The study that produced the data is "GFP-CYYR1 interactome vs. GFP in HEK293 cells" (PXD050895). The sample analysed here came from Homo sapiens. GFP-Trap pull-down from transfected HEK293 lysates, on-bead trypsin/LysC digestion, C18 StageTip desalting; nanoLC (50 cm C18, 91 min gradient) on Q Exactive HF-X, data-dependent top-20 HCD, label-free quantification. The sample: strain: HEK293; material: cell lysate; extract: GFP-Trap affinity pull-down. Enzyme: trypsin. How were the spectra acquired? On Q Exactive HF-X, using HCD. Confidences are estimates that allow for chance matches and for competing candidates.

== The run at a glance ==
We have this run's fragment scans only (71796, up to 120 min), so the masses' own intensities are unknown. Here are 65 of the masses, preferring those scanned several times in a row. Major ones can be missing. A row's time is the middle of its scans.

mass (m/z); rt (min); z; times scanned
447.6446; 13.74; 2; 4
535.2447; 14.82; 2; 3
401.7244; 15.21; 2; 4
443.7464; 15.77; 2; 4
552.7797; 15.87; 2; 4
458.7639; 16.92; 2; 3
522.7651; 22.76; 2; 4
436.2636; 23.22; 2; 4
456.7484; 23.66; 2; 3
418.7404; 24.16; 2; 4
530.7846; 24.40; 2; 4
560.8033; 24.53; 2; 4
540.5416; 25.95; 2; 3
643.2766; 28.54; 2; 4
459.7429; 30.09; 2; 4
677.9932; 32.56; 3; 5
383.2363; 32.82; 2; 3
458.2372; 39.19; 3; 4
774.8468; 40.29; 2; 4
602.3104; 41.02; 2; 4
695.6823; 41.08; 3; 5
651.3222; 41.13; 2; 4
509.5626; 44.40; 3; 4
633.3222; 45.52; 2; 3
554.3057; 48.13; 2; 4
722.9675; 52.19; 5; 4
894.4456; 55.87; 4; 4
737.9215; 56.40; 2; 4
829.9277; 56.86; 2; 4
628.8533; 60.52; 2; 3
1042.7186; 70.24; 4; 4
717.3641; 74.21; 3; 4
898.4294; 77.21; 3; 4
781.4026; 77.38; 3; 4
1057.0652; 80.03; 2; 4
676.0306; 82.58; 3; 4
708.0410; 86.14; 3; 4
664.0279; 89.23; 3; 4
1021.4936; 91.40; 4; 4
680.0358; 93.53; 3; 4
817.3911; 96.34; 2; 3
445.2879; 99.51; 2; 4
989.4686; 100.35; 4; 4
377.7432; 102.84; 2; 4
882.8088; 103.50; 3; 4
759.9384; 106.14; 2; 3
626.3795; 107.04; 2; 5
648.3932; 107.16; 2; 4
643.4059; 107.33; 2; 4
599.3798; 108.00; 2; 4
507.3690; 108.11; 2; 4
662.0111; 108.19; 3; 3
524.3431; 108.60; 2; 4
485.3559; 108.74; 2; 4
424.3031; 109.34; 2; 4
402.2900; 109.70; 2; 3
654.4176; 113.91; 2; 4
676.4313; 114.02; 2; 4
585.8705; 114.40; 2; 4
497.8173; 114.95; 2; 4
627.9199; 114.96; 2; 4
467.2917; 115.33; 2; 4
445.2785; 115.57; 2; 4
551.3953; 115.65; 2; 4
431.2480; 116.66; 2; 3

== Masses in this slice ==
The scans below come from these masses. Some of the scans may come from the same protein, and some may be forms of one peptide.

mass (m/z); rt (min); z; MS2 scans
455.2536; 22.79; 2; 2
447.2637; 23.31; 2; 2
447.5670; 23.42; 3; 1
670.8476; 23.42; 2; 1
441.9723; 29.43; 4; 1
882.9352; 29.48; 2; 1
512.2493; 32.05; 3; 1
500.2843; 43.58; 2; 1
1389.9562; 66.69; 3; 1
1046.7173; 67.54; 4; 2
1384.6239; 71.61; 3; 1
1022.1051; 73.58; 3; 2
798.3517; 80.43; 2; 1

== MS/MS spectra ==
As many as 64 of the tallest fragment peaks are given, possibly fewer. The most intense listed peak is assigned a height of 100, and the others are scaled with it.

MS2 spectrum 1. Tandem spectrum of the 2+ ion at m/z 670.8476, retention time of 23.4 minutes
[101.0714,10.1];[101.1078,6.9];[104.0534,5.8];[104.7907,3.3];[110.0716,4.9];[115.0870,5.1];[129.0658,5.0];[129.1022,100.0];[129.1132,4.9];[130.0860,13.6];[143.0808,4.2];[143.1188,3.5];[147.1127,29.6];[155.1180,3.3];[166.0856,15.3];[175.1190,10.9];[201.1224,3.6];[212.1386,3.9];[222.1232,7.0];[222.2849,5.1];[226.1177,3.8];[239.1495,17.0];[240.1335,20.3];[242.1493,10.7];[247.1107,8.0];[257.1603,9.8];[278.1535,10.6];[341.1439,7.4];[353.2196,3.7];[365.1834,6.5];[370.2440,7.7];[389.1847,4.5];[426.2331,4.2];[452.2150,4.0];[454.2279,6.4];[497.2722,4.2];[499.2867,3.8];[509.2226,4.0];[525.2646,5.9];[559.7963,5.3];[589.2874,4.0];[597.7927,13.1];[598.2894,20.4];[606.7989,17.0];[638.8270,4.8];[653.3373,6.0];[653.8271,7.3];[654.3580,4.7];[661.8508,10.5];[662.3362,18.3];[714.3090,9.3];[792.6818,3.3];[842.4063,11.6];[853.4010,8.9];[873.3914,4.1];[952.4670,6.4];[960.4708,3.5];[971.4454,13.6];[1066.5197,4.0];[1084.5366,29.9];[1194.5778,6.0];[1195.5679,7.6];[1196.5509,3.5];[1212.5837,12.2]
Peak assignments:
| m/z | ion |
|---|---|
| 147.11 | y1 |
| 278.15 | y2 |
| 365.18 | y3 |
| 452.22 | y4 |
| 714.31 | y6 |
| 842.41 | y7 |
| 971.45 | y8 |
| 1084.54 | y9 |
| 1212.58 | y10 |
| 606.80 | y10^2+ |
| 257.16 | b2 |
| 370.24 | b3 |
| 499.29 | b4 |
| 1194.58 | b10 |
| 597.79 | b10^2+ |
| 129.10 | y1-18 |
| 130.09 | y1-17 |
| 1066.52 | y9-18 |
| 1195.57 | y10-17 |
| 598.29 | y10-17^2+ |
| 239.15 | b2-18 |
| 240.13 | b2-17 |
| 353.22 | b3-17 |
| 589.29 | b10-17^2+ |
| 101.11 | a1 |
| 662.34 | precursor-17^2+ |
| 242.15 | int QL |
| 101.07 | Q immonium |
| 104.05 | M immonium |
Best candidate: KQLEKDFSSMK
Probability correct: 99%

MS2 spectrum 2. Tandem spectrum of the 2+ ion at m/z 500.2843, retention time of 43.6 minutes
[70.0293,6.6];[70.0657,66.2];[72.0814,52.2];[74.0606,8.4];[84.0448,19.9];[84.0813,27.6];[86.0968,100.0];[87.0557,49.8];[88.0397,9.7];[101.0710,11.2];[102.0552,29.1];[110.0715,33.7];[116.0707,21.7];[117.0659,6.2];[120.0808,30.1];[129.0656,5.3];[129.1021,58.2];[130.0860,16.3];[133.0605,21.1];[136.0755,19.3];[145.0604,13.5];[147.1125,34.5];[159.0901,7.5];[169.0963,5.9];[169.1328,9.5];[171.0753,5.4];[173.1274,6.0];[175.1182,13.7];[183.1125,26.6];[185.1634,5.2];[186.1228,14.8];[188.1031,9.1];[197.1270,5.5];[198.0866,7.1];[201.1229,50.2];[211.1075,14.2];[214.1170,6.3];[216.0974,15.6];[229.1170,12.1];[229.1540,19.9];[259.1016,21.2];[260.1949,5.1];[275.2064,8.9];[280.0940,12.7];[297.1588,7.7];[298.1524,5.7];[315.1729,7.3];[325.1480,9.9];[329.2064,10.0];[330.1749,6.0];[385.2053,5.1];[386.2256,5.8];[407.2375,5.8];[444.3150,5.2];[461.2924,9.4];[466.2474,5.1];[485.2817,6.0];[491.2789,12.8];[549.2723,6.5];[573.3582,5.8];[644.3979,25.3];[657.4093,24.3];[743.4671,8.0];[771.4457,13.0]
Peak assignments:
| m/z | ion |
|---|---|
| 147.11 | y1 |
| 275.21 | y2 |
| 461.29 | y3 |
| 657.41 | y5 |
| 329.21 | y5^2+ |
| 771.45 | y6 |
| 386.23 | y6^2+ |
| 229.12 | b2 |
| 129.10 | y1-18 |
| 130.09 | y1-17 |
| 211.11 | b2-18 |
| 325.15 | b3-18 |
| 102.06 | a1 |
| 201.12 | a2 |
| 491.28 | precursor-18^2+ |
| 70.07 | P immonium |
| 72.08 | V immonium |
| 84.04 | E-18 immonium |
| 84.08 | K-17 immonium |
| 87.06 | N immonium |
| 159.09 | W immonium |
Best candidate: EVNPVWKK
Probability correct: 95%

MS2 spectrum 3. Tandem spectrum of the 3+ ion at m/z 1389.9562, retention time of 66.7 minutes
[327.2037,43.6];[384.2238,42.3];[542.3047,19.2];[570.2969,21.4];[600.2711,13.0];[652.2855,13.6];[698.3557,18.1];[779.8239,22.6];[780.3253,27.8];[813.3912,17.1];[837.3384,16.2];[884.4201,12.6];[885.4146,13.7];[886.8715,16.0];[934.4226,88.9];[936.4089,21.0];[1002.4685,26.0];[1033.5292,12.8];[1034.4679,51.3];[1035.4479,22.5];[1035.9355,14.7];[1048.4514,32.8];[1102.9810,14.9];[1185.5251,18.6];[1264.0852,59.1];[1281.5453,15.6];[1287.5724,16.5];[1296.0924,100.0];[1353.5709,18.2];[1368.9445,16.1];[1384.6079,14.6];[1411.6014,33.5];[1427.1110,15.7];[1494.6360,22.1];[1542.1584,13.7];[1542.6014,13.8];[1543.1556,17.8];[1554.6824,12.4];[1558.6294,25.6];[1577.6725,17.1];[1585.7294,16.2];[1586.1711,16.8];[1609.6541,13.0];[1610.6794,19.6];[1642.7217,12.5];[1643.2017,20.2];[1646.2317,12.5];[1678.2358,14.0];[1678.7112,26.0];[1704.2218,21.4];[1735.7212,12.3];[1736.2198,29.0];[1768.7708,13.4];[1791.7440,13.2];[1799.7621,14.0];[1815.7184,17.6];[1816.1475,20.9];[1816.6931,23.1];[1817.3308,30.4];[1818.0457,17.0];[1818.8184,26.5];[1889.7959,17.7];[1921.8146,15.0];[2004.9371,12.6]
Peak assignments:
| m/z | ion |
|---|---|
| 652.29 | y6 |
| 934.42 | y9 |
| 1048.45 | y10 |
| 1185.53 | y11 |
| 1411.60 | y13 |
| 1558.63 | y14 |
| 779.82 | y14^2+ |
| 837.34 | y15^2+ |
| 886.87 | y16^2+ |
| 936.41 | y17^2+ |
| 1034.47 | y19^2+ |
| 1102.98 | y20^2+ |
| 1296.09 | y24^2+ |
| 1353.57 | y25^2+ |
| 1427.11 | y26^2+ |
| 1542.16 | y28^2+ |
| 1585.73 | y29^2+ |
| 1642.72 | y30^2+ |
| 1678.24 | y31^2+ |
| 1735.72 | y32^2+ |
| 1799.76 | y33^2+ |
| 327.20 | b3 |
| 384.22 | b4 |
| 570.30 | b5 |
| 698.36 | b6 |
| 813.39 | b7 |
| 884.42 | b8 |
| 1577.67 | b14 |
| 1002.47 | y19-64^2+ |
| 1264.09 | y24-64^2+ |
| 1287.57 | y24-17^2+ |
| 1646.23 | y31-64^2+ |
| 542.30 | a5 |
| 780.33 | y14^2+ iso1 |
| 1736.22 | y32^2+ iso1 |
Best candidate: NVLGWQDANSTEFDPTTSHPVVVDM(+15.99)PEHNPGQMGGTMR
Probability correct: 99%

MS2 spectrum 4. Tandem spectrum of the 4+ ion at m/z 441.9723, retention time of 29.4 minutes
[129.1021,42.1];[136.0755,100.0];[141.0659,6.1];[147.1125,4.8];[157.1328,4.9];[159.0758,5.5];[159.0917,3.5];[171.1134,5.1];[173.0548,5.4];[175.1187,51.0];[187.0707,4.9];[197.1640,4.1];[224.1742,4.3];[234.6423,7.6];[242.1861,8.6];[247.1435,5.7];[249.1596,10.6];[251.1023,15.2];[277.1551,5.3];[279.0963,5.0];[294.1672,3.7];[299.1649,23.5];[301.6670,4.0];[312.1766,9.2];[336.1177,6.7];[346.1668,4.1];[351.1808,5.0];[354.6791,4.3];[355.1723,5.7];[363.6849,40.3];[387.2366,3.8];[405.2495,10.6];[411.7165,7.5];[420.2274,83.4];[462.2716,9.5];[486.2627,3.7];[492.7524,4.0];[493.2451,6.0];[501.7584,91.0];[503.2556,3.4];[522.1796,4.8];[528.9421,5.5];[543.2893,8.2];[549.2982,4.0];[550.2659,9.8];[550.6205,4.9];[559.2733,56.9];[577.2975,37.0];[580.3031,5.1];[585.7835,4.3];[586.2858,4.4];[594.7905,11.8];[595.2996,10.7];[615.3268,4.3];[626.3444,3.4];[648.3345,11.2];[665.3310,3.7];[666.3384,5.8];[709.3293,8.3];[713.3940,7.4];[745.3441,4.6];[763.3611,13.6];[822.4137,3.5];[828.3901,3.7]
Peak assignments:
| m/z | ion |
|---|---|
| 175.12 | y1 |
| 312.18 | y2 |
| 234.64 | y3^2+ |
| 299.16 | y4^2+ |
| 363.68 | y5^2+ |
| 420.23 | y6^2+ |
| 501.76 | y7^2+ |
| 559.27 | y8^2+ |
| 594.79 | y9^2+ |
| 242.19 | b2 |
| 405.25 | b3 |
| 462.27 | b4 |
| 577.30 | b5 |
| 648.33 | b6 |
| 763.36 | b7 |
| 294.17 | y2-18 |
| 354.68 | y5-18^2+ |
| 355.17 | y5-17^2+ |
| 822.41 | y6-17 |
| 411.72 | y6-17^2+ |
| 492.75 | y7-18^2+ |
| 493.25 | y7-17^2+ |
| 550.27 | y8-18^2+ |
| 585.78 | y9-18^2+ |
| 224.17 | b2-18 |
| 387.24 | b3-18 |
| 745.34 | b7-18 |
| 159.08 | int DA-28 |
| 173.05 | int GD |
| 187.07 | int DA |
| 249.16 | int LY-28 |
| 251.10 | int DY-28 |
| 277.16 | int LY |
| 279.10 | int DY |
| 336.12 | int YGD |
| 136.08 | Y immonium |
| 586.29 | y9-18^2+ iso1 |
Best candidate: KLYGDADYLEERHR
Probability correct: 99%

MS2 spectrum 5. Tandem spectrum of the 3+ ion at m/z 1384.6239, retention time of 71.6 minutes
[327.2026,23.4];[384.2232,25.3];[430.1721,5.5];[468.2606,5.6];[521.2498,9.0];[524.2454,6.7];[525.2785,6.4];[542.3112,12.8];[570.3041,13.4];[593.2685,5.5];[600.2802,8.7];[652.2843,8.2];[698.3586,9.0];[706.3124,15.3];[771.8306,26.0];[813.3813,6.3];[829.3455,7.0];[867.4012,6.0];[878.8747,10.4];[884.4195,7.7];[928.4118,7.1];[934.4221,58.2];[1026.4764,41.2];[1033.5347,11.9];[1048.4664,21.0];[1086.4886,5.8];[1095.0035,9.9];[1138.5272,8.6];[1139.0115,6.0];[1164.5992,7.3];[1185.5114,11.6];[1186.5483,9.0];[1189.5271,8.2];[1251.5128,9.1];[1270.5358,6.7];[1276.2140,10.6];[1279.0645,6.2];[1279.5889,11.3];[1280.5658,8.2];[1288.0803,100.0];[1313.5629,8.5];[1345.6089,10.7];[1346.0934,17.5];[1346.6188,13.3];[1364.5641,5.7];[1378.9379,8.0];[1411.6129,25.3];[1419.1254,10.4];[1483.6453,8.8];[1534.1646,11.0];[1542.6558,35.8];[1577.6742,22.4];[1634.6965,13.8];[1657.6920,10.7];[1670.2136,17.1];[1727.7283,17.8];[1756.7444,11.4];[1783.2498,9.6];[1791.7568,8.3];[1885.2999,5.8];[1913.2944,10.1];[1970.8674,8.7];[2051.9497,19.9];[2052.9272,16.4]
Relative to scan 3, the neutral mass is about 16.00 Da lighter. The peaks in common include that scan's b7, b8, b14, y6, y9, y10, y11 and y13. Shifted by that mass, divided by the ion's charge: scan 3's y14 to 1542.66, y14^2+ to 771.83, y15^2+ to 829.35, y16^2+ to 878.87, y17^2+ to 928.41.
Peak assignments:
| m/z | ion |
|---|---|
| 521.25 | y5 |
| 652.28 | y6 |
| 934.42 | y9 |
| 1048.47 | y10 |
| 1185.51 | y11 |
| 593.27 | y11^2+ |
| 1411.61 | y13 |
| 706.31 | y13^2+ |
| 1542.66 | y14 |
| 771.83 | y14^2+ |
| 1657.69 | y15 |
| 829.35 | y15^2+ |
| 1756.74 | y16 |
| 878.87 | y16^2+ |
| 928.41 | y17^2+ |
| 2051.95 | y19 |
| 1026.48 | y19^2+ |
| 1095.00 | y20^2+ |
| 1138.53 | y21^2+ |
| 1288.08 | y24^2+ |
| 1345.61 | y25^2+ |
| 1419.13 | y26^2+ |
| 1483.65 | y27^2+ |
| 1534.16 | y28^2+ |
| 1634.70 | y30^2+ |
| 1670.21 | y31^2+ |
| 1727.73 | y32^2+ |
| 1791.76 | y33^2+ |
| 327.20 | b3 |
| 384.22 | b4 |
| 570.30 | b5 |
| 698.36 | b6 |
| 813.38 | b7 |
| 884.42 | b8 |
| 1186.55 | b11 |
| 1577.67 | b14 |
| 1086.49 | y20-17^2+ |
| 1279.59 | y24-17^2+ |
| 1783.25 | y33-17^2+ |
| 867.40 | b8-17 |
| 1378.94 | precursor-17^3+ |
| 430.17 | int WQD |
| 524.25 | int PTTSH |
Best candidate: NVLGWQDANSTEFDPTTSHPVVVDMPEHNPGQMGGTMR
Probability correct: 99%

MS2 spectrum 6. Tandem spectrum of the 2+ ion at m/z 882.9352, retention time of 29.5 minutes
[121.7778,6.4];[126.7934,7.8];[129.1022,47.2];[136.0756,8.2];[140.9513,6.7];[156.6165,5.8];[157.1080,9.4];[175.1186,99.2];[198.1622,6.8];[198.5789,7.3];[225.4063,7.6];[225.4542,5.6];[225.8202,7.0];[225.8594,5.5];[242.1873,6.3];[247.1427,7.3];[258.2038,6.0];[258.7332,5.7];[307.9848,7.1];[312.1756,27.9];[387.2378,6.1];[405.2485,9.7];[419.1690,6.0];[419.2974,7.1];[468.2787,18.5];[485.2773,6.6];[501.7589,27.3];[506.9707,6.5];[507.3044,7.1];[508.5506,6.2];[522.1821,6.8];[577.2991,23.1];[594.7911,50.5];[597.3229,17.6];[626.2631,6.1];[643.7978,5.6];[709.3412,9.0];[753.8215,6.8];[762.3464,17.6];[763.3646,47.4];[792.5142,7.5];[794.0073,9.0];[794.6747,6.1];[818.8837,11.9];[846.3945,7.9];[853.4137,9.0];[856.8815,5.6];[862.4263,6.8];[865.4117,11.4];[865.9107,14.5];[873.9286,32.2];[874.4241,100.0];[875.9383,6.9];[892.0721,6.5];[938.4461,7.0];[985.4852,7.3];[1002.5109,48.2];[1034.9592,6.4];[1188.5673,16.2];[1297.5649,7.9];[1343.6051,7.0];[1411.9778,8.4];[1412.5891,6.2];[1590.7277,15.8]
The same neutral mass as scan 4, at another charge and at about the same time. Shared peaks include that scan's b2, b3, b5, b7, y1, y2, y7^2+ and y9^2+.
Peak assignments:
| m/z | ion |
|---|---|
| 175.12 | y1 |
| 312.18 | y2 |
| 468.28 | y3 |
| 597.32 | y4 |
| 1002.51 | y7 |
| 501.76 | y7^2+ |
| 1188.57 | y9 |
| 594.79 | y9^2+ |
| 762.35 | y12^2+ |
| 818.88 | y13^2+ |
| 242.19 | b2 |
| 405.25 | b3 |
| 577.30 | b5 |
| 763.36 | b7 |
| 1590.73 | b13 |
| 157.11 | y1-18 |
| 709.34 | y5-17 |
| 985.49 | y7-17 |
| 643.80 | y10-17^2+ |
| 1343.61 | y11-17 |
| 753.82 | y12-17^2+ |
| 387.24 | b3-18 |
| 873.93 | precursor-18^2+ |
| 874.42 | precursor-17^2+ |
| 136.08 | Y immonium |
Best candidate: KLYGDADYLEERHR
Probability correct: 99%

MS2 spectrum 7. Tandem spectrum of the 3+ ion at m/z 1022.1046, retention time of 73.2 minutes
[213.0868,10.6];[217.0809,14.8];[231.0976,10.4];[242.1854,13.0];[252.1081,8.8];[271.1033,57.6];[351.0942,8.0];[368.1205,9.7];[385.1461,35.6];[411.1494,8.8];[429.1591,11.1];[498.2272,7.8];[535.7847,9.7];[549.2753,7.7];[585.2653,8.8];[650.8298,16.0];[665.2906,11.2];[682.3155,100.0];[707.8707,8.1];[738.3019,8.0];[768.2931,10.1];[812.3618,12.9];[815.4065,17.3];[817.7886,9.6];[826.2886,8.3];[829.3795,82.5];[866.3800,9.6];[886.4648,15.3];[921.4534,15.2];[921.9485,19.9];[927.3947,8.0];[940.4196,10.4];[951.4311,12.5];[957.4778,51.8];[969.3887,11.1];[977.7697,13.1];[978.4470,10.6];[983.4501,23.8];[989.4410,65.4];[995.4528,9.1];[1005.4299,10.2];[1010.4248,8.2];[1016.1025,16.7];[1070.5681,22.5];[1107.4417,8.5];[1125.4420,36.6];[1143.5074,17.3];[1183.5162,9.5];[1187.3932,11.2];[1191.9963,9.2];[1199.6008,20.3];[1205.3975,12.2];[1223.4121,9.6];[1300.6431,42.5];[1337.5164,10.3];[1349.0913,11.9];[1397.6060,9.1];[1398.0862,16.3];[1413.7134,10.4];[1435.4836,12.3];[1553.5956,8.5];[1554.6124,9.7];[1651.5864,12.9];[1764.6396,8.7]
Peak assignments:
| m/z | ion |
|---|---|
| 271.10 | y2 |
| 385.15 | y3 |
| 498.23 | y4 |
| 585.27 | y5 |
| 682.32 | y6 |
| 829.38 | y7 |
| 957.48 | y8 |
| 1070.57 | y9 |
| 535.78 | y9^2+ |
| 1199.60 | y10 |
| 1300.64 | y11 |
| 650.83 | y11^2+ |
| 1413.71 | y12 |
| 815.41 | y14^2+ |
| 921.45 | y16^2+ |
| 217.08 | b2 |
| 738.30 | b6 |
| 969.39 | b9 |
| 1223.41 | b11 |
| 1435.48 | b13 |
| 1651.59 | b15 |
| 826.29 | b15^2+ |
| 1764.64 | b16 |
| 1192.00 | b21^2+ |
| 1397.61 | b25^2+ |
| 368.12 | y3-17 |
| 665.29 | y6-17 |
| 812.36 | y7-17 |
| 1125.44 | b11-98 |
| 1205.40 | b11-18 |
| 1337.52 | b13-98 |
| 1553.60 | b15-98 |
| 817.79 | b15-17^2+ |
| 1005.43 | b19-98^2+ |
| 989.44 | precursor-98^3+ |
| 1016.10 | precursor-18^3+ |
| 213.09 | int PD |
| 231.10 | int TE |
| 242.19 | int LK |
| 252.11 | int NH |
| 429.16 | int PDSE |
| 549.28 | int PSINH |
| 921.95 | y16^2+ iso1 |
Best candidate: DTYSDRSGSSS(+79.97)PDSEITELKFPSINHD
Probability correct: 65%
Lower-ranked matches: DTYSDRSGSS(+79.97)SPDSEITELKFPSINHD (confidence 20%); DTYSDRS(+79.97)GSSSPDSEITELKFPSINHD (confidence 5%); DTYSDRSGS(+79.97)SSPDSEITELKFPSINHD (confidence 5%)

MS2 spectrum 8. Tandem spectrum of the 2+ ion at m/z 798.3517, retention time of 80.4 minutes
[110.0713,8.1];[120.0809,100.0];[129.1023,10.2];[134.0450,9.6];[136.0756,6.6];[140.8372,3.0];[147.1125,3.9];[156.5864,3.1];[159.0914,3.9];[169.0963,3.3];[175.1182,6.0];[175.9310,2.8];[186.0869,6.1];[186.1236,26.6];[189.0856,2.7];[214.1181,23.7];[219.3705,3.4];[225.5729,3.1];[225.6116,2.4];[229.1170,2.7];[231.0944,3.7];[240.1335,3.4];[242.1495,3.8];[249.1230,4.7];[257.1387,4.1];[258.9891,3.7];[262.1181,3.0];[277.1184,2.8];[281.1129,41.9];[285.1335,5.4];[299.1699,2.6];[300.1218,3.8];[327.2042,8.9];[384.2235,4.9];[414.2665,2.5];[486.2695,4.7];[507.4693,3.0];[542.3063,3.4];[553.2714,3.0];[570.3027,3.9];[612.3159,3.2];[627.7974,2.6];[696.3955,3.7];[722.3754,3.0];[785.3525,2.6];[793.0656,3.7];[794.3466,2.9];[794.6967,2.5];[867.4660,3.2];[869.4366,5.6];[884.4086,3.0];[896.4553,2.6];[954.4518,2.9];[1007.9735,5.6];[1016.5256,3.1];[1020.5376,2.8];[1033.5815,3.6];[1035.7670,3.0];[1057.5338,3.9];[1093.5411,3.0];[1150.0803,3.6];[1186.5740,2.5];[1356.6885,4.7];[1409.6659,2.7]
Compared with scan 5, the neutral mass is about 2556.16 Da lighter. The peaks in common include scan 5's b3, b4 and b5.
Peak assignments:
| m/z | ion |
|---|---|
| 134.05 | y1 |
| 281.11 | y2 |
| 214.12 | b2 |
| 327.20 | b3 |
| 384.22 | b4 |
| 570.30 | b5 |
| 553.27 | b5-17 |
| 186.12 | a2 |
| 542.31 | a5 |
| 186.09 | int AN |
| 189.09 | int ST |
| 249.12 | int EF-28 |
| 277.12 | int EF |
| 120.08 | F immonium |
| 159.09 | W immonium |
Best candidate: NVLGWQDANSTEFD
Probability correct: 99%

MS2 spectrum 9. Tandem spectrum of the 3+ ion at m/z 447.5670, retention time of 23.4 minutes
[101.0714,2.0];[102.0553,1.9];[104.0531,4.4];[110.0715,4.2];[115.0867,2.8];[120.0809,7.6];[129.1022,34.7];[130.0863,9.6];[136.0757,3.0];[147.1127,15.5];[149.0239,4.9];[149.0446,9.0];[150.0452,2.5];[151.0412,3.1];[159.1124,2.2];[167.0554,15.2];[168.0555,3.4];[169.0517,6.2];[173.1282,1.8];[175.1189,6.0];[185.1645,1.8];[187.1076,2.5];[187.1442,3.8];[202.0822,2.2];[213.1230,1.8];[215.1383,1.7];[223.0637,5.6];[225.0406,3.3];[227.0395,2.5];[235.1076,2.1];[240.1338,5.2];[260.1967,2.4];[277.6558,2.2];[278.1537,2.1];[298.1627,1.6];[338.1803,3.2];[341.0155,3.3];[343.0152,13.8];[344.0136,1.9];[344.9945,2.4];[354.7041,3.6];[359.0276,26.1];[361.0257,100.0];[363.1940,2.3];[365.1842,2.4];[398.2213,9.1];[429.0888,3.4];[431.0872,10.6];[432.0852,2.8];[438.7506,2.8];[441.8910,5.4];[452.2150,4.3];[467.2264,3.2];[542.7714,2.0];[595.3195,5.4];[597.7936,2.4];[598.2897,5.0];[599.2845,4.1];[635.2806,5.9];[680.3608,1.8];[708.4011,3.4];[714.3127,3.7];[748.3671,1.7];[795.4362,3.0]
Same neutral mass as scan 1, in a different charge state and at about the same time. Recurring here: that scan's b10^2+, y1, y2, y3, y4 and y6.
Peak assignments:
| m/z | ion |
|---|---|
| 147.11 | y1 |
| 278.15 | y2 |
| 365.18 | y3 |
| 452.22 | y4 |
| 599.28 | y5 |
| 714.31 | y6 |
| 542.77 | y9^2+ |
| 597.79 | b10^2+ |
| 129.10 | y1-18 |
| 130.09 | y1-17 |
| 598.29 | y10-17^2+ |
| 240.13 | b2-17 |
| 120.08 | b2-18^2+ |
| 363.19 | b6-17^2+ |
| 441.89 | precursor-17^3+ |
| 101.07 | Q immonium |
| 102.06 | E immonium |
| 104.05 | M immonium |
Best candidate: KQLEKDFSSMK
Probability correct: 99%

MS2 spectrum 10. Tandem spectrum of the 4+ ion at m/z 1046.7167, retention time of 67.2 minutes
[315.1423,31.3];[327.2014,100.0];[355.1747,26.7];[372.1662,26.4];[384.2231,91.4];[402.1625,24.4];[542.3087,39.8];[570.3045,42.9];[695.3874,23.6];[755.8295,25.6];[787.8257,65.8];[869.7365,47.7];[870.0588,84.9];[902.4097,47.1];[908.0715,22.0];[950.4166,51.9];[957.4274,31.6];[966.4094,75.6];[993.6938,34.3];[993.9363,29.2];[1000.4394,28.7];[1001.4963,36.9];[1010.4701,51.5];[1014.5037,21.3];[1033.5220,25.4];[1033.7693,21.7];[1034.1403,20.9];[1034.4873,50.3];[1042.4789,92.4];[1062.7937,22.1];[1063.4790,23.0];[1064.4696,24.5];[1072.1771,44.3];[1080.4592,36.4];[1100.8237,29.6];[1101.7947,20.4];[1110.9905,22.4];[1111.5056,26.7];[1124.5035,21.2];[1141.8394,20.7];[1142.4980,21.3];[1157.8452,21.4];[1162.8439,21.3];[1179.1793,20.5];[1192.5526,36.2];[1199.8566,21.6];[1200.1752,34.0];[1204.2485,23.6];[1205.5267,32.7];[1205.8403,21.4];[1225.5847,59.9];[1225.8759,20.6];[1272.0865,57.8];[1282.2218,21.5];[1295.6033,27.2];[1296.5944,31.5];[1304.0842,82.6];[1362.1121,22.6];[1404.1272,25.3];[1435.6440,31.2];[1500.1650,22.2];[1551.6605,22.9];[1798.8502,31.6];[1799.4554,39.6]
Peak assignments:
| m/z | ion |
|---|---|
| 966.41 | y9 |
| 1080.46 | y10 |
| 787.83 | y14^2+ |
| 993.94 | y18^2+ |
| 1042.48 | y19^2+ |
| 1110.99 | y20^2+ |
| 1304.08 | y24^2+ |
| 869.74 | y24^3+ |
| 908.07 | y25^3+ |
| 1062.79 | y29^3+ |
| 1100.82 | y30^3+ |
| 1124.50 | y31^3+ |
| 1162.84 | y32^3+ |
| 1205.53 | y33^3+ |
| 327.20 | b3 |
| 384.22 | b4 |
| 570.30 | b5 |
| 902.41 | y9-64 |
| 755.83 | y14-64^2+ |
| 1010.47 | y19-64^2+ |
| 1272.09 | y24-64^2+ |
| 1295.60 | y24-17^2+ |
| 1296.59 | b24-18^2+ |
| 1362.11 | b25-18^2+ |
| 542.31 | a5 |
| 372.17 | int GWQ |
Best candidate: NVLGWQDANSTEFDPTTSHPVVVDMPEHNPGQM(+15.99)GGTM(+15.99)R
Probability correct: 45%
Lower-ranked matches: NVLGWQDANSTEFDPTTSHPVVVDM(+15.99)PEHNPGQM(+15.99)GGTMR (confidence 30%); NVLGWQDANSTEFDPTTSHPVVVDM(+15.99)PEHNPGQMGGTM(+15.99)R (confidence 15%)

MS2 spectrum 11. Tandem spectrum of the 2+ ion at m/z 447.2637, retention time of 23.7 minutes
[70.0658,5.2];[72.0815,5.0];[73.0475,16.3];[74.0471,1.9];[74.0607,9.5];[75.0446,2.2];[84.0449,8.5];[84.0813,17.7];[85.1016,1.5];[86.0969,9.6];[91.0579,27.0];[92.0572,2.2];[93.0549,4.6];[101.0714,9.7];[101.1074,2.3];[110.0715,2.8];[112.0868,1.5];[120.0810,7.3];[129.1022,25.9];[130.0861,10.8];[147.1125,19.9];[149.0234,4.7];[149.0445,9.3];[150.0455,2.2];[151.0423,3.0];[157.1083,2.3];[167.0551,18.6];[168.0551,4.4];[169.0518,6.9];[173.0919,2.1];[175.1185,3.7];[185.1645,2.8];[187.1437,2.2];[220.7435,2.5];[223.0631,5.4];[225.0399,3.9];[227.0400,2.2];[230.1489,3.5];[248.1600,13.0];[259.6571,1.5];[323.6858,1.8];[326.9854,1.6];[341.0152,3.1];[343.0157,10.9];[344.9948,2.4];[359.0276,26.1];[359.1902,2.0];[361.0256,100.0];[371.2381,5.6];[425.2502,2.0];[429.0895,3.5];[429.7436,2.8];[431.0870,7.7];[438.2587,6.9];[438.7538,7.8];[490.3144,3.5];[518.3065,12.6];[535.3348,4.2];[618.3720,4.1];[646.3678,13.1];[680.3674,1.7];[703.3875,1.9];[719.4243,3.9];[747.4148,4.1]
Peak assignments:
| m/z | ion |
|---|---|
| 147.11 | y1 |
| 248.16 | y2 |
| 371.24 | b3 |
| 518.31 | b4 |
| 259.66 | b4^2+ |
| 646.37 | b5 |
| 323.69 | b5^2+ |
| 747.41 | b6 |
| 129.10 | y1-18 |
| 130.09 | y1-17 |
| 230.15 | y2-18 |
| 359.19 | y3-17 |
| 490.31 | a4 |
| 618.37 | a5 |
| 438.26 | precursor-18^2+ |
| 438.75 | precursor-17^2+ |
| 74.06 | T immonium |
| 84.04 | Q-17 immonium |
| 84.08 | K-17 immonium |
| 86.10 | L/I immonium |
| 101.07 | Q immonium |
| 101.11 | K immonium |
| 112.09 | R-17 immonium |
| 120.08 | F immonium |
Best candidate: RTLFQTK
Probability correct: 95%

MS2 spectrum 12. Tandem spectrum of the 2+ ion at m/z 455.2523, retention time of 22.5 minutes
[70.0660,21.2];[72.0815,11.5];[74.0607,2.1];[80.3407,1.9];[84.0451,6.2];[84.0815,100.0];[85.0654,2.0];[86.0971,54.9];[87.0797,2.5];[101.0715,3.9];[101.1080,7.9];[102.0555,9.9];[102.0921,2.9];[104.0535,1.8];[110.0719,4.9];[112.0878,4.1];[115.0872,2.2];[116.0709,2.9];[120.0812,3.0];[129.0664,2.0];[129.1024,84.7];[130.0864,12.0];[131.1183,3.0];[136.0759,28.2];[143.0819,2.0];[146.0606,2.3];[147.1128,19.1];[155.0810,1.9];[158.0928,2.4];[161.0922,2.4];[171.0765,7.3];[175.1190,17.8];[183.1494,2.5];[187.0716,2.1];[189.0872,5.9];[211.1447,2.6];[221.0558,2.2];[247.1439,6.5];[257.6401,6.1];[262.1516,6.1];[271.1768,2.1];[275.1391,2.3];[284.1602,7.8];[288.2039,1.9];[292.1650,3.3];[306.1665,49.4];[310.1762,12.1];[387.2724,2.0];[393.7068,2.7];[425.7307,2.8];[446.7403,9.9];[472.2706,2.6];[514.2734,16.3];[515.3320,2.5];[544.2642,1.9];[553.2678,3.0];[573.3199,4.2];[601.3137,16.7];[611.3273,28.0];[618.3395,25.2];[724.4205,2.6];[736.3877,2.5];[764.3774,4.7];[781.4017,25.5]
Peak assignments:
| m/z | ion |
|---|---|
| 175.12 | y1 |
| 288.20 | y2 |
| 387.27 | y3 |
| 515.33 | y4 |
| 618.34 | y5 |
| 781.40 | y6 |
| 292.17 | b2 |
| 158.09 | y1-17 |
| 271.18 | y2-17 |
| 601.31 | y5-17 |
| 764.38 | y6-17 |
| 275.14 | b2-17 |
| 101.11 | a1 |
| 446.74 | precursor-17^2+ |
| 72.08 | V immonium |
| 84.05 | Q-17 immonium |
| 84.08 | K-17 immonium |
| 86.10 | L/I immonium |
| 101.07 | Q immonium |
| 112.09 | R-17 immonium |
| 136.08 | Y immonium |
Best candidate: KYCQVIR
Probability correct: 99%

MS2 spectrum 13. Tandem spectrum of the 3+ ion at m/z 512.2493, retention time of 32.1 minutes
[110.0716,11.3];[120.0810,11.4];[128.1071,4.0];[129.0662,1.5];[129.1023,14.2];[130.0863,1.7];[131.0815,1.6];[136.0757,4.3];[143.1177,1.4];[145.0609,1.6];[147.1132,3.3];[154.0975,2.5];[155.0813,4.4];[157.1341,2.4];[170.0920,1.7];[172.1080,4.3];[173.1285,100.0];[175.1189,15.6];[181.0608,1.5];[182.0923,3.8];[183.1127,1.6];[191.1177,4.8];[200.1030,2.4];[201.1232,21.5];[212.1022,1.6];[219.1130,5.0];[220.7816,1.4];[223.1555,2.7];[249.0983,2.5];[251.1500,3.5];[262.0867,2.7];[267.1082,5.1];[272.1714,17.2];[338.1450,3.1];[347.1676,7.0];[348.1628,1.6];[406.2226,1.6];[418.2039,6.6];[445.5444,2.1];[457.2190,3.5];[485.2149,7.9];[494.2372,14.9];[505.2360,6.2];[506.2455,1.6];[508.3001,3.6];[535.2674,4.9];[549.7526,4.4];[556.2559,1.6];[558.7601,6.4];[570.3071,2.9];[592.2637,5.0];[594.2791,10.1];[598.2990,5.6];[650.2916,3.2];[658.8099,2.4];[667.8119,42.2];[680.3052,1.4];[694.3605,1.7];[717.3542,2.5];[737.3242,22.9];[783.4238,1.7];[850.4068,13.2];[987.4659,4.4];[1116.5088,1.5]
Peak assignments:
| m/z | ion |
|---|---|
| 175.12 | y1 |
| 406.22 | y3 |
| 535.27 | y4 |
| 650.29 | y5 |
| 737.32 | y6 |
| 850.41 | y7 |
| 987.47 | y8 |
| 494.24 | y8^2+ |
| 1116.51 | y9 |
| 558.76 | y9^2+ |
| 594.28 | y10^2+ |
| 667.81 | y11^2+ |
| 445.54 | y11^3+ |
| 201.12 | b2 |
| 549.75 | y9-18^2+ |
| 658.81 | y11-18^2+ |
| 183.11 | b2-18 |
| 556.26 | b10-18^2+ |
| 173.13 | a2 |
| 506.25 | precursor-18^3+ |
| 191.12 | int FA-28 |
| 219.11 | int FA |
| 223.16 | int HI-28 |
| 249.10 | int EH-18 |
| 251.15 | int HI |
| 267.11 | int EH |
| 338.15 | int AEH |
| 485.21 | int FAEH |
| 110.07 | H immonium |
| 120.08 | F immonium |
Best candidate: TVFAEHISDECKR
Probability correct: 99%

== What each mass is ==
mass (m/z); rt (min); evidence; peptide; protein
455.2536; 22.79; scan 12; KYCQVIR; RPL3
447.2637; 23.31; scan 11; RTLFQTK; CTPS1
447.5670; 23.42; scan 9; KQLEKDFSSMK; RPL3
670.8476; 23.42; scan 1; KQLEKDFSSMK; RPL3
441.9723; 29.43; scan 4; KLYGDADYLEERHR; CTPS1
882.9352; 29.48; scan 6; KLYGDADYLEERHR; CTPS1
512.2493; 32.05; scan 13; TVFAEHISDECKR; RPL3
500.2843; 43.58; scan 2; EVNPVWKK; CTPS1
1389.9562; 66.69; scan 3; NVLGWQDANSTEFDPTTSHPVVVDM(+15.99)PEHNPGQMGGTMR; CTPS1
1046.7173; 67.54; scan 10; NVLGWQDANSTEFDPTTSHPVVVDMPEHNPGQM(+15.99)GGTM(+15.99)R (site uncertain); CTPS1
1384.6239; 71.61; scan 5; NVLGWQDANSTEFDPTTSHPVVVDMPEHNPGQMGGTMR; CTPS1
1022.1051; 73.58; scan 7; DTYSDRSGSSS(+79.97)PDSEITELKFPSINHD (site uncertain); CTPS1
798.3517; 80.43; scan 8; NVLGWQDANSTEFD; CTPS1

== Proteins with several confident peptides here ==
- Scans 1, 9, 12 and 13: 3 peptides of Large ribosomal subunit protein uL3 (RPL3, P39023). These scans cover residues 104-116 and 144-161 of its 403 residues.
- Scans 2, 3, 4, 5, 6, 7, 8, 10 and 11: 6 peptides of CTP synthase 1 (CTPS1, P17812). These scans cover residues 412-449, 454-460, 466-479, 483-490 and 565-591 of its 591 residues.